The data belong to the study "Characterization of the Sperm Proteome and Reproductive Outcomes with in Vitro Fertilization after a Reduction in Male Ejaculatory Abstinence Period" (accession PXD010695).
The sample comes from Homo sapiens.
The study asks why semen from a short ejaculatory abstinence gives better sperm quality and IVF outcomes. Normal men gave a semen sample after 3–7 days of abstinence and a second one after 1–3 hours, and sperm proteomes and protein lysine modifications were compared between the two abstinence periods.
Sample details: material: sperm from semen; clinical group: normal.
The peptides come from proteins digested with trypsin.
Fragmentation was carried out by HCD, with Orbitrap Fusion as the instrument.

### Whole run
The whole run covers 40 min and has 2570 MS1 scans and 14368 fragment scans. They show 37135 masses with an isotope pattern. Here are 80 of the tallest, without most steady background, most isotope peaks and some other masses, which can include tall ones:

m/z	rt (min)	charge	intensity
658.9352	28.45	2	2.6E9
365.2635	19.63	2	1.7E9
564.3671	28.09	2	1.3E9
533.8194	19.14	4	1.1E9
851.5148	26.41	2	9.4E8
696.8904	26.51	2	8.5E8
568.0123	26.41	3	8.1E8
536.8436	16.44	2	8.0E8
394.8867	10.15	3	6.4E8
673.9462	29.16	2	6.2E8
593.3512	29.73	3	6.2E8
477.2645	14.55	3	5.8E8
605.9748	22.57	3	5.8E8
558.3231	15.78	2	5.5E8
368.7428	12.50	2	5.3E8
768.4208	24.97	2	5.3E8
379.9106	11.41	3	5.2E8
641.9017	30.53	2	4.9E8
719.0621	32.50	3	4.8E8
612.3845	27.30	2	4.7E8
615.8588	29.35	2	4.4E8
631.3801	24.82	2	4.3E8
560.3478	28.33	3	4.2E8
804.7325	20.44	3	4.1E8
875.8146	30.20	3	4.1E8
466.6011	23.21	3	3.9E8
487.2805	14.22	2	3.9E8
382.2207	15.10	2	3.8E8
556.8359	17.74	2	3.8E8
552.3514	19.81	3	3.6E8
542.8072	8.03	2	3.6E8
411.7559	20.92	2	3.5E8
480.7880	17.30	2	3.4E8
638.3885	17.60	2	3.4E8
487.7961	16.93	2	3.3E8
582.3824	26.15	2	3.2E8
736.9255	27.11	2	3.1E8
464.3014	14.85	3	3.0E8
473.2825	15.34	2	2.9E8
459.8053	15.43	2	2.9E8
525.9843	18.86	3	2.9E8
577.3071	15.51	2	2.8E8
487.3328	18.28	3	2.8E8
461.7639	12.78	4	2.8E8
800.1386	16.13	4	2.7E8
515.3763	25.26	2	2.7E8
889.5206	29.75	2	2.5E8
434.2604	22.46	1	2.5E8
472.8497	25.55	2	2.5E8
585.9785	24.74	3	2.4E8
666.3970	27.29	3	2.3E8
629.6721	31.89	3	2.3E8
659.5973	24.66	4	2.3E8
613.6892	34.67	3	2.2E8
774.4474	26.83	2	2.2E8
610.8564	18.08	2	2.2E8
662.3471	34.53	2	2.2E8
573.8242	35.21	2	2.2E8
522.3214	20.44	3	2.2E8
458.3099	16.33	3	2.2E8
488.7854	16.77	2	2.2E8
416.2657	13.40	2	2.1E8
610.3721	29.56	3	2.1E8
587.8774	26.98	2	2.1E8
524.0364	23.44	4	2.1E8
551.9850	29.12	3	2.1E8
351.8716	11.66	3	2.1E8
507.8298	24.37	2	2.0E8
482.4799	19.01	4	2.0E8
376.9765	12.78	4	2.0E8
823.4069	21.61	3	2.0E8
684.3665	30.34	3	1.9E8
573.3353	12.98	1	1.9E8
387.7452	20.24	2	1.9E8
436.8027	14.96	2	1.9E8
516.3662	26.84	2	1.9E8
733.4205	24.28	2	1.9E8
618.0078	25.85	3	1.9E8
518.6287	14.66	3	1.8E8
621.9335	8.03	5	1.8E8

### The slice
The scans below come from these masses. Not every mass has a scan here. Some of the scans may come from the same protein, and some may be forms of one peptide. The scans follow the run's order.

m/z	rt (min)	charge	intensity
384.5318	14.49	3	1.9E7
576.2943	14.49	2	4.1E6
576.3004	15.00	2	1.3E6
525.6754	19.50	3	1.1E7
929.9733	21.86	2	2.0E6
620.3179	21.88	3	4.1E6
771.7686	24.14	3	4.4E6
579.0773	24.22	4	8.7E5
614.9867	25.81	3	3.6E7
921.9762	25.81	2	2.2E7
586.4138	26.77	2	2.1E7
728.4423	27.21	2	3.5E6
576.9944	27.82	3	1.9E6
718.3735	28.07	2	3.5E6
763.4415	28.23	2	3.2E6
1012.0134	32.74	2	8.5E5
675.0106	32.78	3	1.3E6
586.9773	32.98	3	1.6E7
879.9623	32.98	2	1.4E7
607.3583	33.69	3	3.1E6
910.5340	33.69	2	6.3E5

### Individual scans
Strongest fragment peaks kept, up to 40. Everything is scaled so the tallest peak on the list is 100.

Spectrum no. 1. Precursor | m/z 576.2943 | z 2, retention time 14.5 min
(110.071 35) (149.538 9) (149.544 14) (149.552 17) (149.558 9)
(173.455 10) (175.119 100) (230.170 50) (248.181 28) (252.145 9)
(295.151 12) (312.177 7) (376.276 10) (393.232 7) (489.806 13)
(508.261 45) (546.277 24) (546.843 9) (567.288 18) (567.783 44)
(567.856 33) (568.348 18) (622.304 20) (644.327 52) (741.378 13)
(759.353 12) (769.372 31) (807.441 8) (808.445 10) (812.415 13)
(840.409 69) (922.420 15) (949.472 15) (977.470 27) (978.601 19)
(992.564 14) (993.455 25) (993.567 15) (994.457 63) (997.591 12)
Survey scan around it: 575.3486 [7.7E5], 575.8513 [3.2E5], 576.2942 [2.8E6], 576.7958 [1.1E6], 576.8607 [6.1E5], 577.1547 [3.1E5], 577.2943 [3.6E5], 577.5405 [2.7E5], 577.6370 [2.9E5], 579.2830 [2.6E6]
Match: (+229.16)-YDNFAHR
Estimated probability: 99%
Alternatives: none
Source protein: Protein NipSnap homolog 3A (NIPSNAP3A, Q9UFN0) (or a close relative)
What each peak is:
175.119: y1
840.409: b5
644.327: y5
230.170: intact tag
508.261: b2
567.783: p-NH3++
110.071: imm(H)
769.372: b4
977.470: b6
622.304: b3
567.288: p-H2O++
949.472: a6
741.378: a4
812.415: a5
759.353: y6
295.151: y2-NH3
312.177: y2
393.232: b1

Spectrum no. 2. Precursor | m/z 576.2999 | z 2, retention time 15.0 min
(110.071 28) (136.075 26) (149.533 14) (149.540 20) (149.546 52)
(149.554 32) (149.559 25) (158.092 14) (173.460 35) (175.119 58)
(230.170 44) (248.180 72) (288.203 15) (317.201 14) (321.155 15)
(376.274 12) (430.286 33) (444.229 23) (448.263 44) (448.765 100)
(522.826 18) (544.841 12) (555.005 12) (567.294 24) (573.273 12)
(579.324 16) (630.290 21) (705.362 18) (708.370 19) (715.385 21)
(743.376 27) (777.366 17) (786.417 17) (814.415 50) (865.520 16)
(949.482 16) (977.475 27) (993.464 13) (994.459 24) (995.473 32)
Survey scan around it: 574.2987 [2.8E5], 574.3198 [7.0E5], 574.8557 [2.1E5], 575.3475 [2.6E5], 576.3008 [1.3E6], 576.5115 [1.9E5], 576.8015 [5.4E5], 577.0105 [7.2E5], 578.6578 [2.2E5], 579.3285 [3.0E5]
Match: (+229.16)-MAEESISR
Estimated probability: 60%
Alternatives: other - 40%
Source protein: Intron Large complex component GCFC2 (GCFC2, P16383), if the peptide is right
What each peak is:
175.119: y1
230.170: intact tag
977.475: b7
567.294: p-H2O++
777.366: b5
949.482: a7
158.092: y1-NH3

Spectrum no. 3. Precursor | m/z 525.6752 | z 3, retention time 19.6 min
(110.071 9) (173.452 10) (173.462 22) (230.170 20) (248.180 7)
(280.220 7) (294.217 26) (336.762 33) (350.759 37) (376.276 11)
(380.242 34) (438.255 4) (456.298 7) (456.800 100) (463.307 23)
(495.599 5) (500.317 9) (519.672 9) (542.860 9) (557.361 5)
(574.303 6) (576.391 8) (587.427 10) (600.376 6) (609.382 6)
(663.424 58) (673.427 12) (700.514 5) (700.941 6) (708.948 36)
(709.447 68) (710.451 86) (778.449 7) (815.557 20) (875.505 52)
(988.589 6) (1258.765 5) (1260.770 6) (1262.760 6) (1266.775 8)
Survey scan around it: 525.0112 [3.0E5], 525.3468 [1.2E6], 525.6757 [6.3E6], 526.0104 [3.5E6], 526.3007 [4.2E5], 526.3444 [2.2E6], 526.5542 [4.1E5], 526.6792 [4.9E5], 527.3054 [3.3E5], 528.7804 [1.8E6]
Match: (+229.16)-K(+229.16)IPDSISK(+229.16)
Estimated probability: 99%
Alternatives: none
Source protein: Leucine-rich repeat-containing protein 18 (LRRC18, Q8N456)
What each peak is:
456.800: b4++
663.424: y4
875.505: y6
350.759: b2++
294.217: b1++
463.307: y2
230.170: intact tag
376.276: y1
587.427: b1
519.672: p-H2O+++
500.317: b5++
576.391: y3
778.449: y5
600.376: b7++
988.589: y7
700.514: b2
438.255: y6++

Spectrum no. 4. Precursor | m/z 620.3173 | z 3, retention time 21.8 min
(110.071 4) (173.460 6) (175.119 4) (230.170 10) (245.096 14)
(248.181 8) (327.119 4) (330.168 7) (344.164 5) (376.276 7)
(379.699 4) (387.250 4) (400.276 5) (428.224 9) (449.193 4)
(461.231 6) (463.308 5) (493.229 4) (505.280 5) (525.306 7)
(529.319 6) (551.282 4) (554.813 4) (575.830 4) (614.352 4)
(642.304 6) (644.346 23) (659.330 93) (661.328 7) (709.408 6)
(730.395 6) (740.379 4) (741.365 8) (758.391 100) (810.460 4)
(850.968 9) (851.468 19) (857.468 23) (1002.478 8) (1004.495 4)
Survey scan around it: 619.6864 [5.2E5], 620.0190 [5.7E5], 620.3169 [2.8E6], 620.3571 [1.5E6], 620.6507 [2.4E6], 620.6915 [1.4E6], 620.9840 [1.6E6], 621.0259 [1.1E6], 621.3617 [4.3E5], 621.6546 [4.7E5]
Match: (+229.16)-GIEDNPM(+15.99)VVPLC(+57.02)NR
Estimated probability: 99%
Alternatives: none
Source protein: Valine--tRNA ligase (VARS1, P26640)
What each peak is:
758.391: b5
659.330: y5
857.468: y7
644.346: b4
245.096: internal-PM(+15.99)
230.170: intact tag
741.365: b5-NH3
1002.478: b7
330.168: y5++
642.304: y5-NH3
529.319: b3
730.395: a5
344.164: internal-PM(+15.99)V
400.276: b2
740.379: b5-H2O
379.699: y6++
175.119: y1
551.282: y9++
449.193: y3
1004.495: y8

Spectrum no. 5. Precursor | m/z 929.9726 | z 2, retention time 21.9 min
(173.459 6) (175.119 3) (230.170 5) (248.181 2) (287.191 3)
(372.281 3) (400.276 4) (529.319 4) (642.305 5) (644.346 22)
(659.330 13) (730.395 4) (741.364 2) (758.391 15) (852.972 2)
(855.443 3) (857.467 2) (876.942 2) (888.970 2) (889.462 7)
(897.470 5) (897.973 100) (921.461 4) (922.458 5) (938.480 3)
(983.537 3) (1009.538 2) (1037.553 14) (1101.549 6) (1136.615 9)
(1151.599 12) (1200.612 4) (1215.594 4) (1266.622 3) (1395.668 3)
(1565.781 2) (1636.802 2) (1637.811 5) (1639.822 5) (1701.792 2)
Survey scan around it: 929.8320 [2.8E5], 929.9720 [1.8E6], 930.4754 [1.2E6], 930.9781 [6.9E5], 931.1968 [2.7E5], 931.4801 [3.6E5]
The same neutral mass as scan 4, in a different charge state and at about the same time. Recurring here: that scan's b2, b3, b4, b5, y1, y5 and y7.
Match: (+229.16)-GIEDNPM(+15.99)VVPLC(+57.02)NR
Estimated probability: 99%
Alternatives: none
Source protein: Valine--tRNA ligase (VARS1, P26640)
What each peak is:
897.973: p-CH4SO++
644.346: b4
758.391: b5
1037.553: y9-CH4SO
659.330: y5
1151.599: y10-CH4SO
1136.615: b9-CH4SO
1101.549: b8
642.305: y5-NH3
230.170: intact tag
730.395: a5
1200.612: b9
529.319: b3
1215.594: y10
921.461: p-NH3++
400.276: b2
175.119: y1
1395.668: y12-CH4SO
372.281: a2
938.480: b7-CH4SO
855.443: b6
1266.622: y11-CH4SO
287.191: b1
857.467: y7
741.364: b5-NH3

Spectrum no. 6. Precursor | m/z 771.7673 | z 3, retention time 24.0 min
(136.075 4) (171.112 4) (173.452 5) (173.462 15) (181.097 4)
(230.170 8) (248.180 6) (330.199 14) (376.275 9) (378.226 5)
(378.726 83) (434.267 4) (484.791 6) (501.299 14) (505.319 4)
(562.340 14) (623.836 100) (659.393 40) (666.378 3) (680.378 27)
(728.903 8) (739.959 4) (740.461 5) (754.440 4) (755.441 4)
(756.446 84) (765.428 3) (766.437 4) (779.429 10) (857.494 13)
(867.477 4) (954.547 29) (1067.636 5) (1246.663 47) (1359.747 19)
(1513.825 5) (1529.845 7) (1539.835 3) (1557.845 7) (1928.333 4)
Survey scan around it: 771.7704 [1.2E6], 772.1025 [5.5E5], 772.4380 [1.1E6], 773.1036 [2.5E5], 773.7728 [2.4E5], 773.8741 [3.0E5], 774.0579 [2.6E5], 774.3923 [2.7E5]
Match: (+229.16)-RDPGVITYDLPTPPGEK(+229.16)
Estimated probability: 99%
Alternatives: none
Source protein: Valine--tRNA ligase (VARS1, P26640)
What each peak is:
623.836: b9++
756.446: y5
378.726: y5++
1246.663: b9
659.393: y4
954.547: y7
680.378: b10++
1359.747: b10
501.299: b2
562.340: y3
330.199: y4++
857.494: y6
779.429: b12++
376.275: y1
230.170: intact tag
728.903: b11++
1529.845: a12
1557.845: b12
484.791: b7++
1067.636: y8
434.267: b6++
505.319: y2
867.477: b14-H2O++
136.075: imm(Y)
754.440: b5
1539.835: b12-H2O

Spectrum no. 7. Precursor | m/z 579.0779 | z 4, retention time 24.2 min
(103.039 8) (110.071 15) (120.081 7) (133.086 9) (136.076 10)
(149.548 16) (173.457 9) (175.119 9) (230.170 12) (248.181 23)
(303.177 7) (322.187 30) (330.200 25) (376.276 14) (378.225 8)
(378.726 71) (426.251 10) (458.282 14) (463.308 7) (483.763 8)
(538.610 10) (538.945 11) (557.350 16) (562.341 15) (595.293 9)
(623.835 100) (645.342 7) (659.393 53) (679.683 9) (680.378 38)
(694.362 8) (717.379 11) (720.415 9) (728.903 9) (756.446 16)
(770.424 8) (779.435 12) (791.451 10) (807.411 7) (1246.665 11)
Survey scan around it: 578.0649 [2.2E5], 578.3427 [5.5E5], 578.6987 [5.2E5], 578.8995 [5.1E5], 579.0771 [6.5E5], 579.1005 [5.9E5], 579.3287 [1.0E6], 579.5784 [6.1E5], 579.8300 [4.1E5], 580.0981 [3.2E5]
The same neutral mass as scan 6, in a different charge state and at about the same time. The peaks in common include that scan's b11++, b12++, y1, y3, y4, y4++, y5 and y5++.
Match: (+229.16)-RDPGVITYDLPTPPGEK(+229.16)
Estimated probability: 90%
Alternatives: none
Source protein: Valine--tRNA ligase (VARS1, P26640)
What each peak is:
623.835: b9++
378.726: y5++
659.393: y4
680.378: b10++
330.200: y4++
756.446: y5
562.341: y3
376.276: y1
230.170: intact tag
779.435: b12++
1246.665: b9
136.076: imm(Y)
728.903: b11++
770.424: b12-H2O++

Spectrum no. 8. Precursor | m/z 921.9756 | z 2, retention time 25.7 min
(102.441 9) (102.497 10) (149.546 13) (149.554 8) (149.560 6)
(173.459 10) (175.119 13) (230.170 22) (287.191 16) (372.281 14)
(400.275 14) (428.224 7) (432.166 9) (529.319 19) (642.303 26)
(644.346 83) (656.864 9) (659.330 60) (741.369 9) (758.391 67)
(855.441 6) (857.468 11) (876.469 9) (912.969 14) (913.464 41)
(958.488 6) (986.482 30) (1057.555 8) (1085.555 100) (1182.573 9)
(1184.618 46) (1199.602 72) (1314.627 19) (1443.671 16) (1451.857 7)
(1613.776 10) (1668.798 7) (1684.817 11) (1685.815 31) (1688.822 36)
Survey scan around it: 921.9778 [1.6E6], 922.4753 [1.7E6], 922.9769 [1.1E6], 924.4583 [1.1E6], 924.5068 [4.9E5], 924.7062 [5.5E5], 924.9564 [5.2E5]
Compared with scan 4, this peptide measures about 15.99 Da lighter. Shared peaks include that scan's b2, b3, b4, b5, y1, y5 and y7. Shifted by that mass: that scan's b7 to 986.482.
Match: (+229.16)-GIEDNPMVVPLC(+57.02)NR
Estimated probability: 99%
Alternatives: none
Source protein: Valine--tRNA ligase (VARS1, P26640)
What each peak is:
1085.555: b8
644.346: b4
1199.602: y10
758.391: b5
659.330: y5
1184.618: b9
913.464: p-NH3++
986.482: b7
642.303: y5-NH3
230.170: intact tag
529.319: b3
1314.627: y11
287.191: b1
1443.671: y12
912.969: p-H2O++
372.281: a2
400.275: b2
175.119: y1
857.468: y7
1182.573: y10-NH3
432.166: y3-NH3
1057.555: a8
855.441: b6
958.488: a7

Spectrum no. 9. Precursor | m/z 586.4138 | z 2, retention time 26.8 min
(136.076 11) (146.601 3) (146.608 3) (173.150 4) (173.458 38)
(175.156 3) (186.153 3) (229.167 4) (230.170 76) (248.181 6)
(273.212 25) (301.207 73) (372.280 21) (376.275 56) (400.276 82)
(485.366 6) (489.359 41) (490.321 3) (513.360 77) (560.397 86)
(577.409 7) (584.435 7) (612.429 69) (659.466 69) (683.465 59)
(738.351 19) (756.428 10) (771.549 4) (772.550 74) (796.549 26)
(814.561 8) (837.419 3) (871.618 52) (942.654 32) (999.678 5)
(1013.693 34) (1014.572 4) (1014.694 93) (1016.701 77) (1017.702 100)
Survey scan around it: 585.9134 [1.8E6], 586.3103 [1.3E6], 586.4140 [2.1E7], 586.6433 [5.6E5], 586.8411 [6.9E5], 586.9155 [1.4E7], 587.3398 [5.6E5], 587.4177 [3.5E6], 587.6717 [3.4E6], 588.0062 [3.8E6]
Match: (+229.16)-AVLVALK(+229.16)
Estimated probability: 99%
Alternatives: none
Source protein: Valine--tRNA ligase (VARS1, P26640) (or a close relative)
What each peak is:
560.397: y3
400.276: b2
513.360: b3
230.170: intact tag
772.550: y5
301.207: b1
659.466: y4
612.429: b4
683.465: b5
376.275: y1
871.618: y6
489.359: y2
796.549: b6
273.212: a1
372.280: a2
584.435: a4
577.409: p-H2O++
485.366: a3

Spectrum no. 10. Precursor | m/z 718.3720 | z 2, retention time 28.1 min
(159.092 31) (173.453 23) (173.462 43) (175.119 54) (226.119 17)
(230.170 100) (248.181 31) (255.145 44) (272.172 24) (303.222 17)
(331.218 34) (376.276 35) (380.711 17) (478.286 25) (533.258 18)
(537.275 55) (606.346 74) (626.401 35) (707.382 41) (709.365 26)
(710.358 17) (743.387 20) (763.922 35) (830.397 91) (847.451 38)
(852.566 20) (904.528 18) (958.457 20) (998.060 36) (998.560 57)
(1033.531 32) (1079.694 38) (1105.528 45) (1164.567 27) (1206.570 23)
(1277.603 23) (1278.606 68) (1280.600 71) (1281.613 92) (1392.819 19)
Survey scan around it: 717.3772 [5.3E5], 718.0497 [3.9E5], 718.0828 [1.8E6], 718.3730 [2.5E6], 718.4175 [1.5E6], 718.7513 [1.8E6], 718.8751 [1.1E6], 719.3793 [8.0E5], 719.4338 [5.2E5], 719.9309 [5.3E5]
Match: (+229.16)-TFQPGSWMPR
Estimated probability: 99%
Alternatives: none
Source protein: NADH dehydrogenase [ubiquinone] 1 alpha subcomplex assembly factor 2 (NDUFAF2, Q8N183)
What each peak is:
230.170: intact tag
830.397: y7
606.346: b3
175.119: y1
1105.528: y9
255.145: y2-NH3
847.451: b6
331.218: b1
1033.531: b7
159.092: imm(W)
1164.567: b8
709.365: p-H2O++
478.286: b2
272.172: y2
958.457: y8
743.387: b5-NH3
303.222: a1

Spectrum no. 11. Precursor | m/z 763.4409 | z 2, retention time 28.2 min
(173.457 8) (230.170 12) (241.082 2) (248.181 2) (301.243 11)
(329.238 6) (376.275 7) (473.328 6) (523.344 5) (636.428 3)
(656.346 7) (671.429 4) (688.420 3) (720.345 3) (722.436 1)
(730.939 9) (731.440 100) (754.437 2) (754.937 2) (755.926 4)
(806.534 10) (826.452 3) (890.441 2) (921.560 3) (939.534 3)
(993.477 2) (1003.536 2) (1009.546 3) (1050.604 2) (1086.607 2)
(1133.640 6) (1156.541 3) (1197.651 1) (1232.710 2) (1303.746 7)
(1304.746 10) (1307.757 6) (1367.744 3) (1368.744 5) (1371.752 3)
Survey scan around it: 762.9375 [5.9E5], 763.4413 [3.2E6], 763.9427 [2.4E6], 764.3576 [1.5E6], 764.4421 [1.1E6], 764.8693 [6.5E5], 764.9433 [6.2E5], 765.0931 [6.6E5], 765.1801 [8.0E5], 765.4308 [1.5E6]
Match: (+229.16)-VRNC(+57.02)MLFK(+229.16)
Estimated probability: 70%
Alternatives: other - 30%
Source protein: A-kinase anchor protein 11 (AKAP11, Q9UKA4), if the peptide is right
What each peak is:
230.170: intact tag
301.243: a1
376.275: y1
329.238: b1
523.344: y2
636.428: y3
754.937: p-H2O++ isotope
754.437: p-H2O++
1003.536: b6
1197.651: y7

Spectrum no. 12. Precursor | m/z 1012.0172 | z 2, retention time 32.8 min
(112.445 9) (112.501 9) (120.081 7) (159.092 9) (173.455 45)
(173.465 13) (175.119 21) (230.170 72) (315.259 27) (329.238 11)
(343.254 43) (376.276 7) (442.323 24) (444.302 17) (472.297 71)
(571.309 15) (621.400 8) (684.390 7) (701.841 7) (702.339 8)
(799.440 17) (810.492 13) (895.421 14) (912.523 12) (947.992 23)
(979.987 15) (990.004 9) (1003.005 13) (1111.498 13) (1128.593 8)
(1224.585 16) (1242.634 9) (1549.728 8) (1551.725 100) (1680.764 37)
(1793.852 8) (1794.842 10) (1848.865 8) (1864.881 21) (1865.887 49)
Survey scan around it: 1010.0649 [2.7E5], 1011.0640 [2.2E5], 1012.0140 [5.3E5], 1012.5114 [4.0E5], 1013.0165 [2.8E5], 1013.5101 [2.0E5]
Match: (+229.16)-IEPTELSENC(+57.02)FWLR
Estimated probability: 99%
Alternatives: none
Source protein: Protein diaphanous homolog 2 (DIAPH2, O60879)
What each peak is:
1551.725: y12
230.170: intact tag
472.297: b2
343.254: b1
1680.764: y13
315.259: a1
175.119: y1
444.302: a2
799.440: b5
1224.585: y9
895.421: y6
1111.498: y8
1003.005: p-H2O++
912.523: b6
1242.634: b9
159.092: imm(W)
1128.593: b8
1549.728: b11
120.081: imm(F)

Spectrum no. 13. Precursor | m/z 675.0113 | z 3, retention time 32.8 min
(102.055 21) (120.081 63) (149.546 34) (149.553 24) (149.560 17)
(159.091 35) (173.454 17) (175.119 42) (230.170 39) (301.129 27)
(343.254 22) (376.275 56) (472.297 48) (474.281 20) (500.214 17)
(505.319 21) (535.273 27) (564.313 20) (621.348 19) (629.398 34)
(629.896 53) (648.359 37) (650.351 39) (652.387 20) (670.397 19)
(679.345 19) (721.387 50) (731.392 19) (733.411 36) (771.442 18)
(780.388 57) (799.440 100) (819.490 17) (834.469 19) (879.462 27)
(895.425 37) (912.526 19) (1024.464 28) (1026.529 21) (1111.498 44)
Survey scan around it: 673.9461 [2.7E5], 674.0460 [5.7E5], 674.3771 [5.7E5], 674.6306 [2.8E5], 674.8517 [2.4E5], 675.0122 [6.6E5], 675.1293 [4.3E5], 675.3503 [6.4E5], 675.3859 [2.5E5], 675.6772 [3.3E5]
The same neutral mass as scan 12, in a different charge state and at about the same time. Recurring here: that scan's b1, b2, b5, b6, y1, y6 and y8.
Match: (+229.16)-IEPTELSENC(+57.02)FWLR
Estimated probability: 99%
Alternatives: none
Source protein: Protein diaphanous homolog 2 (DIAPH2, O60879)
What each peak is:
799.440: b5
120.081: imm(F)
472.297: b2
1111.498: y8
175.119: y1
230.170: intact tag
895.425: y6
159.091: imm(W)
1024.464: y7
343.254: b1
102.055: imm(E)
474.281: y3
652.387: b4-H2O
670.397: b4
621.348: y4
912.526: b6
771.442: a5

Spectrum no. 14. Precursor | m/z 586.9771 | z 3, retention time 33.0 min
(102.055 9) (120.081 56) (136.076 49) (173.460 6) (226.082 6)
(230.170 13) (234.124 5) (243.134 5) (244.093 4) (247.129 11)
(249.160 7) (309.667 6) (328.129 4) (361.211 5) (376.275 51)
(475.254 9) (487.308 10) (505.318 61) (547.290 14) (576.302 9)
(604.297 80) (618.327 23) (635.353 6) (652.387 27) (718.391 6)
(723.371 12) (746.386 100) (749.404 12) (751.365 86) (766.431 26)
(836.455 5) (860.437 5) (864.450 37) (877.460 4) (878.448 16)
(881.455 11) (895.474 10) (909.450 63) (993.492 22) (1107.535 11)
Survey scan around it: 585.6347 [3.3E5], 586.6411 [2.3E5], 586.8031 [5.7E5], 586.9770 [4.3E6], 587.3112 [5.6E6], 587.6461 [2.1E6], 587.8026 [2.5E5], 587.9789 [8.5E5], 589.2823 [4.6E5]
Match: (+229.16)-MNEFLENFEK(+229.16)
Estimated probability: 99%
Alternatives: none
Source protein: Protein NipSnap homolog 3A (NIPSNAP3A, Q9UFN0)
What each peak is:
751.365: b4
604.297: b3
505.318: y2
120.081: imm(F)
376.275: y1
864.450: b5
652.387: y3
766.431: y4
993.492: b6
878.448: y5-NH3
230.170: intact tag
723.371: a4
749.404: y4-NH3
1107.535: b7
895.474: y5
487.308: y2-H2O
475.254: b2
576.302: a3
102.055: imm(E)
226.082: internal-NE-H2O
836.455: a5
243.134: internal-LE
361.211: b1
877.460: y5-H2O
244.093: internal-NE

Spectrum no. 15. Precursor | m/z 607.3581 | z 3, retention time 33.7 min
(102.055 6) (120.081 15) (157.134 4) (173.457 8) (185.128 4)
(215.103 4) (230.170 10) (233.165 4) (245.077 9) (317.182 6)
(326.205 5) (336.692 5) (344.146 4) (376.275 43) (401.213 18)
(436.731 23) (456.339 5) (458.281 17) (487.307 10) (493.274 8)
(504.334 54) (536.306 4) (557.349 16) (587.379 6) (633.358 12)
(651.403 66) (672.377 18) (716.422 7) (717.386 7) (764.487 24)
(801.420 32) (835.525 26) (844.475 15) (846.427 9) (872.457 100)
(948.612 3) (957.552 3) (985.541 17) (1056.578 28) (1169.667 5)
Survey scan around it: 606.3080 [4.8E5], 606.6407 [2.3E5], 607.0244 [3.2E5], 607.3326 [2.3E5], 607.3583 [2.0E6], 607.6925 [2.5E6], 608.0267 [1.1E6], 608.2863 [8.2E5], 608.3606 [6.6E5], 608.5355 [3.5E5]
Match: (+229.16)-K(+100.02)VDEAIALFQK(+229.16)
Estimated probability: 90%
Alternatives: none
Source protein: Valine--tRNA ligase (VARS1, P26640)
What each peak is:
872.457: b5
651.403: y3
504.334: y2
376.275: y1
801.420: b4
1056.578: b7
835.525: y5
764.487: y4
436.731: b5++
401.213: b4++
672.377: b3
458.281: b1
985.541: b6
557.349: b2
120.081: imm(F)
487.307: y2-NH3
230.170: intact tag
245.077: internal-DE
493.274: b6++
102.055: imm(E)
1169.667: b8
326.205: y3++
336.692: b3++
157.134: internal-AI-CO
185.128: internal-AI
215.103: internal-VD
344.146: internal-VDE
948.612: y6
957.552: a6

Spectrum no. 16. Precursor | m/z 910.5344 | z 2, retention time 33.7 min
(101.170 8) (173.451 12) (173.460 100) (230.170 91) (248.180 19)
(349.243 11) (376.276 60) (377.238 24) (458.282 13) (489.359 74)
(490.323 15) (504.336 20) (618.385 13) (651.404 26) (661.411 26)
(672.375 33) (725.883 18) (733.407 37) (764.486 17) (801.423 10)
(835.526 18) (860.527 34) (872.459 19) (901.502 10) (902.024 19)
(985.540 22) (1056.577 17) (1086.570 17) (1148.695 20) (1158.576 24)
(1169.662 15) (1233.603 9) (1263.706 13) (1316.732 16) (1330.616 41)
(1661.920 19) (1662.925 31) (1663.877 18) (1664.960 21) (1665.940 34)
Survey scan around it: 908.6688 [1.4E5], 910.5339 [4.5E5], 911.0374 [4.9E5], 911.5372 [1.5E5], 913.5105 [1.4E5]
The same neutral mass as scan 15, in a different charge state and at about the same time. Shared peaks include scan 15's b6, b7, b8, y1, y2, y3, y4 and y5.
Match: (+229.16)-K(+100.02)VDEAIALFQK(+229.16)
Estimated probability: 90%
Alternatives: none
Source protein: Valine--tRNA ligase (VARS1, P26640)
What each peak is:
230.170: intact tag
376.276: y1
672.375: b3
651.404: y3
985.540: b6
1148.695: y8
504.336: y2
902.024: p-NH3++
872.459: b5
835.526: y5
764.486: y4
1056.577: b7
1316.732: b9
1169.662: b8
458.282: b1
1263.706: y9
801.423: b4

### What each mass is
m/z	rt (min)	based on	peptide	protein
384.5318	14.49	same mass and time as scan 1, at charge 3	(+229.16)-YDNFAHR	NIPSNAP3A (or a close relative)
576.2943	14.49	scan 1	(+229.16)-YDNFAHR	NIPSNAP3A (or a close relative)
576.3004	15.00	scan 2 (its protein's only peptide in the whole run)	(+229.16)-MAEESISR (uncertain)	GCFC2, if the peptide is right (rests on one peptide)
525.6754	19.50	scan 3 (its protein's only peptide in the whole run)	(+229.16)-K(+229.16)IPDSISK(+229.16)	LRRC18 (rests on one peptide)
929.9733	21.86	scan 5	(+229.16)-GIEDNPM(+15.99)VVPLC(+57.02)NR	VARS1
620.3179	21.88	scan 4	(+229.16)-GIEDNPM(+15.99)VVPLC(+57.02)NR	VARS1
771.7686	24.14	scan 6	(+229.16)-RDPGVITYDLPTPPGEK(+229.16)	VARS1
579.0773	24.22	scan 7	(+229.16)-RDPGVITYDLPTPPGEK(+229.16)	VARS1
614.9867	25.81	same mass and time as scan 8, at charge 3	(+229.16)-GIEDNPMVVPLC(+57.02)NR	VARS1
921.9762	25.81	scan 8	(+229.16)-GIEDNPMVVPLC(+57.02)NR	VARS1
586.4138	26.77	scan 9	(+229.16)-AVLVALK(+229.16)	VARS1 (or a close relative)
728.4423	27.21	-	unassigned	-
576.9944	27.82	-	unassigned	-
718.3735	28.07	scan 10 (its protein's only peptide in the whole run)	(+229.16)-TFQPGSWMPR	NDUFAF2 (rests on one peptide)
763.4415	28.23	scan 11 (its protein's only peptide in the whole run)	(+229.16)-VRNC(+57.02)MLFK(+229.16) (uncertain)	AKAP11, if the peptide is right (rests on one peptide)
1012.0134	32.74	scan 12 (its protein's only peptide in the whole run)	(+229.16)-IEPTELSENC(+57.02)FWLR	DIAPH2 (rests on one peptide)
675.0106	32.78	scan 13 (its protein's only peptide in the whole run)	(+229.16)-IEPTELSENC(+57.02)FWLR	DIAPH2 (rests on one peptide)
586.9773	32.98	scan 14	(+229.16)-MNEFLENFEK(+229.16)	NIPSNAP3A
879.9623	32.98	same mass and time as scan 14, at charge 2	(+229.16)-MNEFLENFEK(+229.16)	NIPSNAP3A
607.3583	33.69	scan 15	(+229.16)-K(+100.02)VDEAIALFQK(+229.16)	VARS1
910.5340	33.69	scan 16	(+229.16)-K(+100.02)VDEAIALFQK(+229.16)	VARS1

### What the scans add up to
- Scans 1 and 14: 2 peptides of Protein NipSnap homolog 3A (NIPSNAP3A, Q9UFN0). These scans cover residues 49-58 and 90-96 of its 247 residues. 1 of the peptides could also come from a close relative.
- Scans 4, 5, 6, 7, 8, 9, 15 and 16: 4 peptides of Valine--tRNA ligase (VARS1, P26640). These scans cover residues 273-289, 639-645, 652-665 and 1252-1262 of its 1264 residues. 1 of the peptides could also come from a close relative.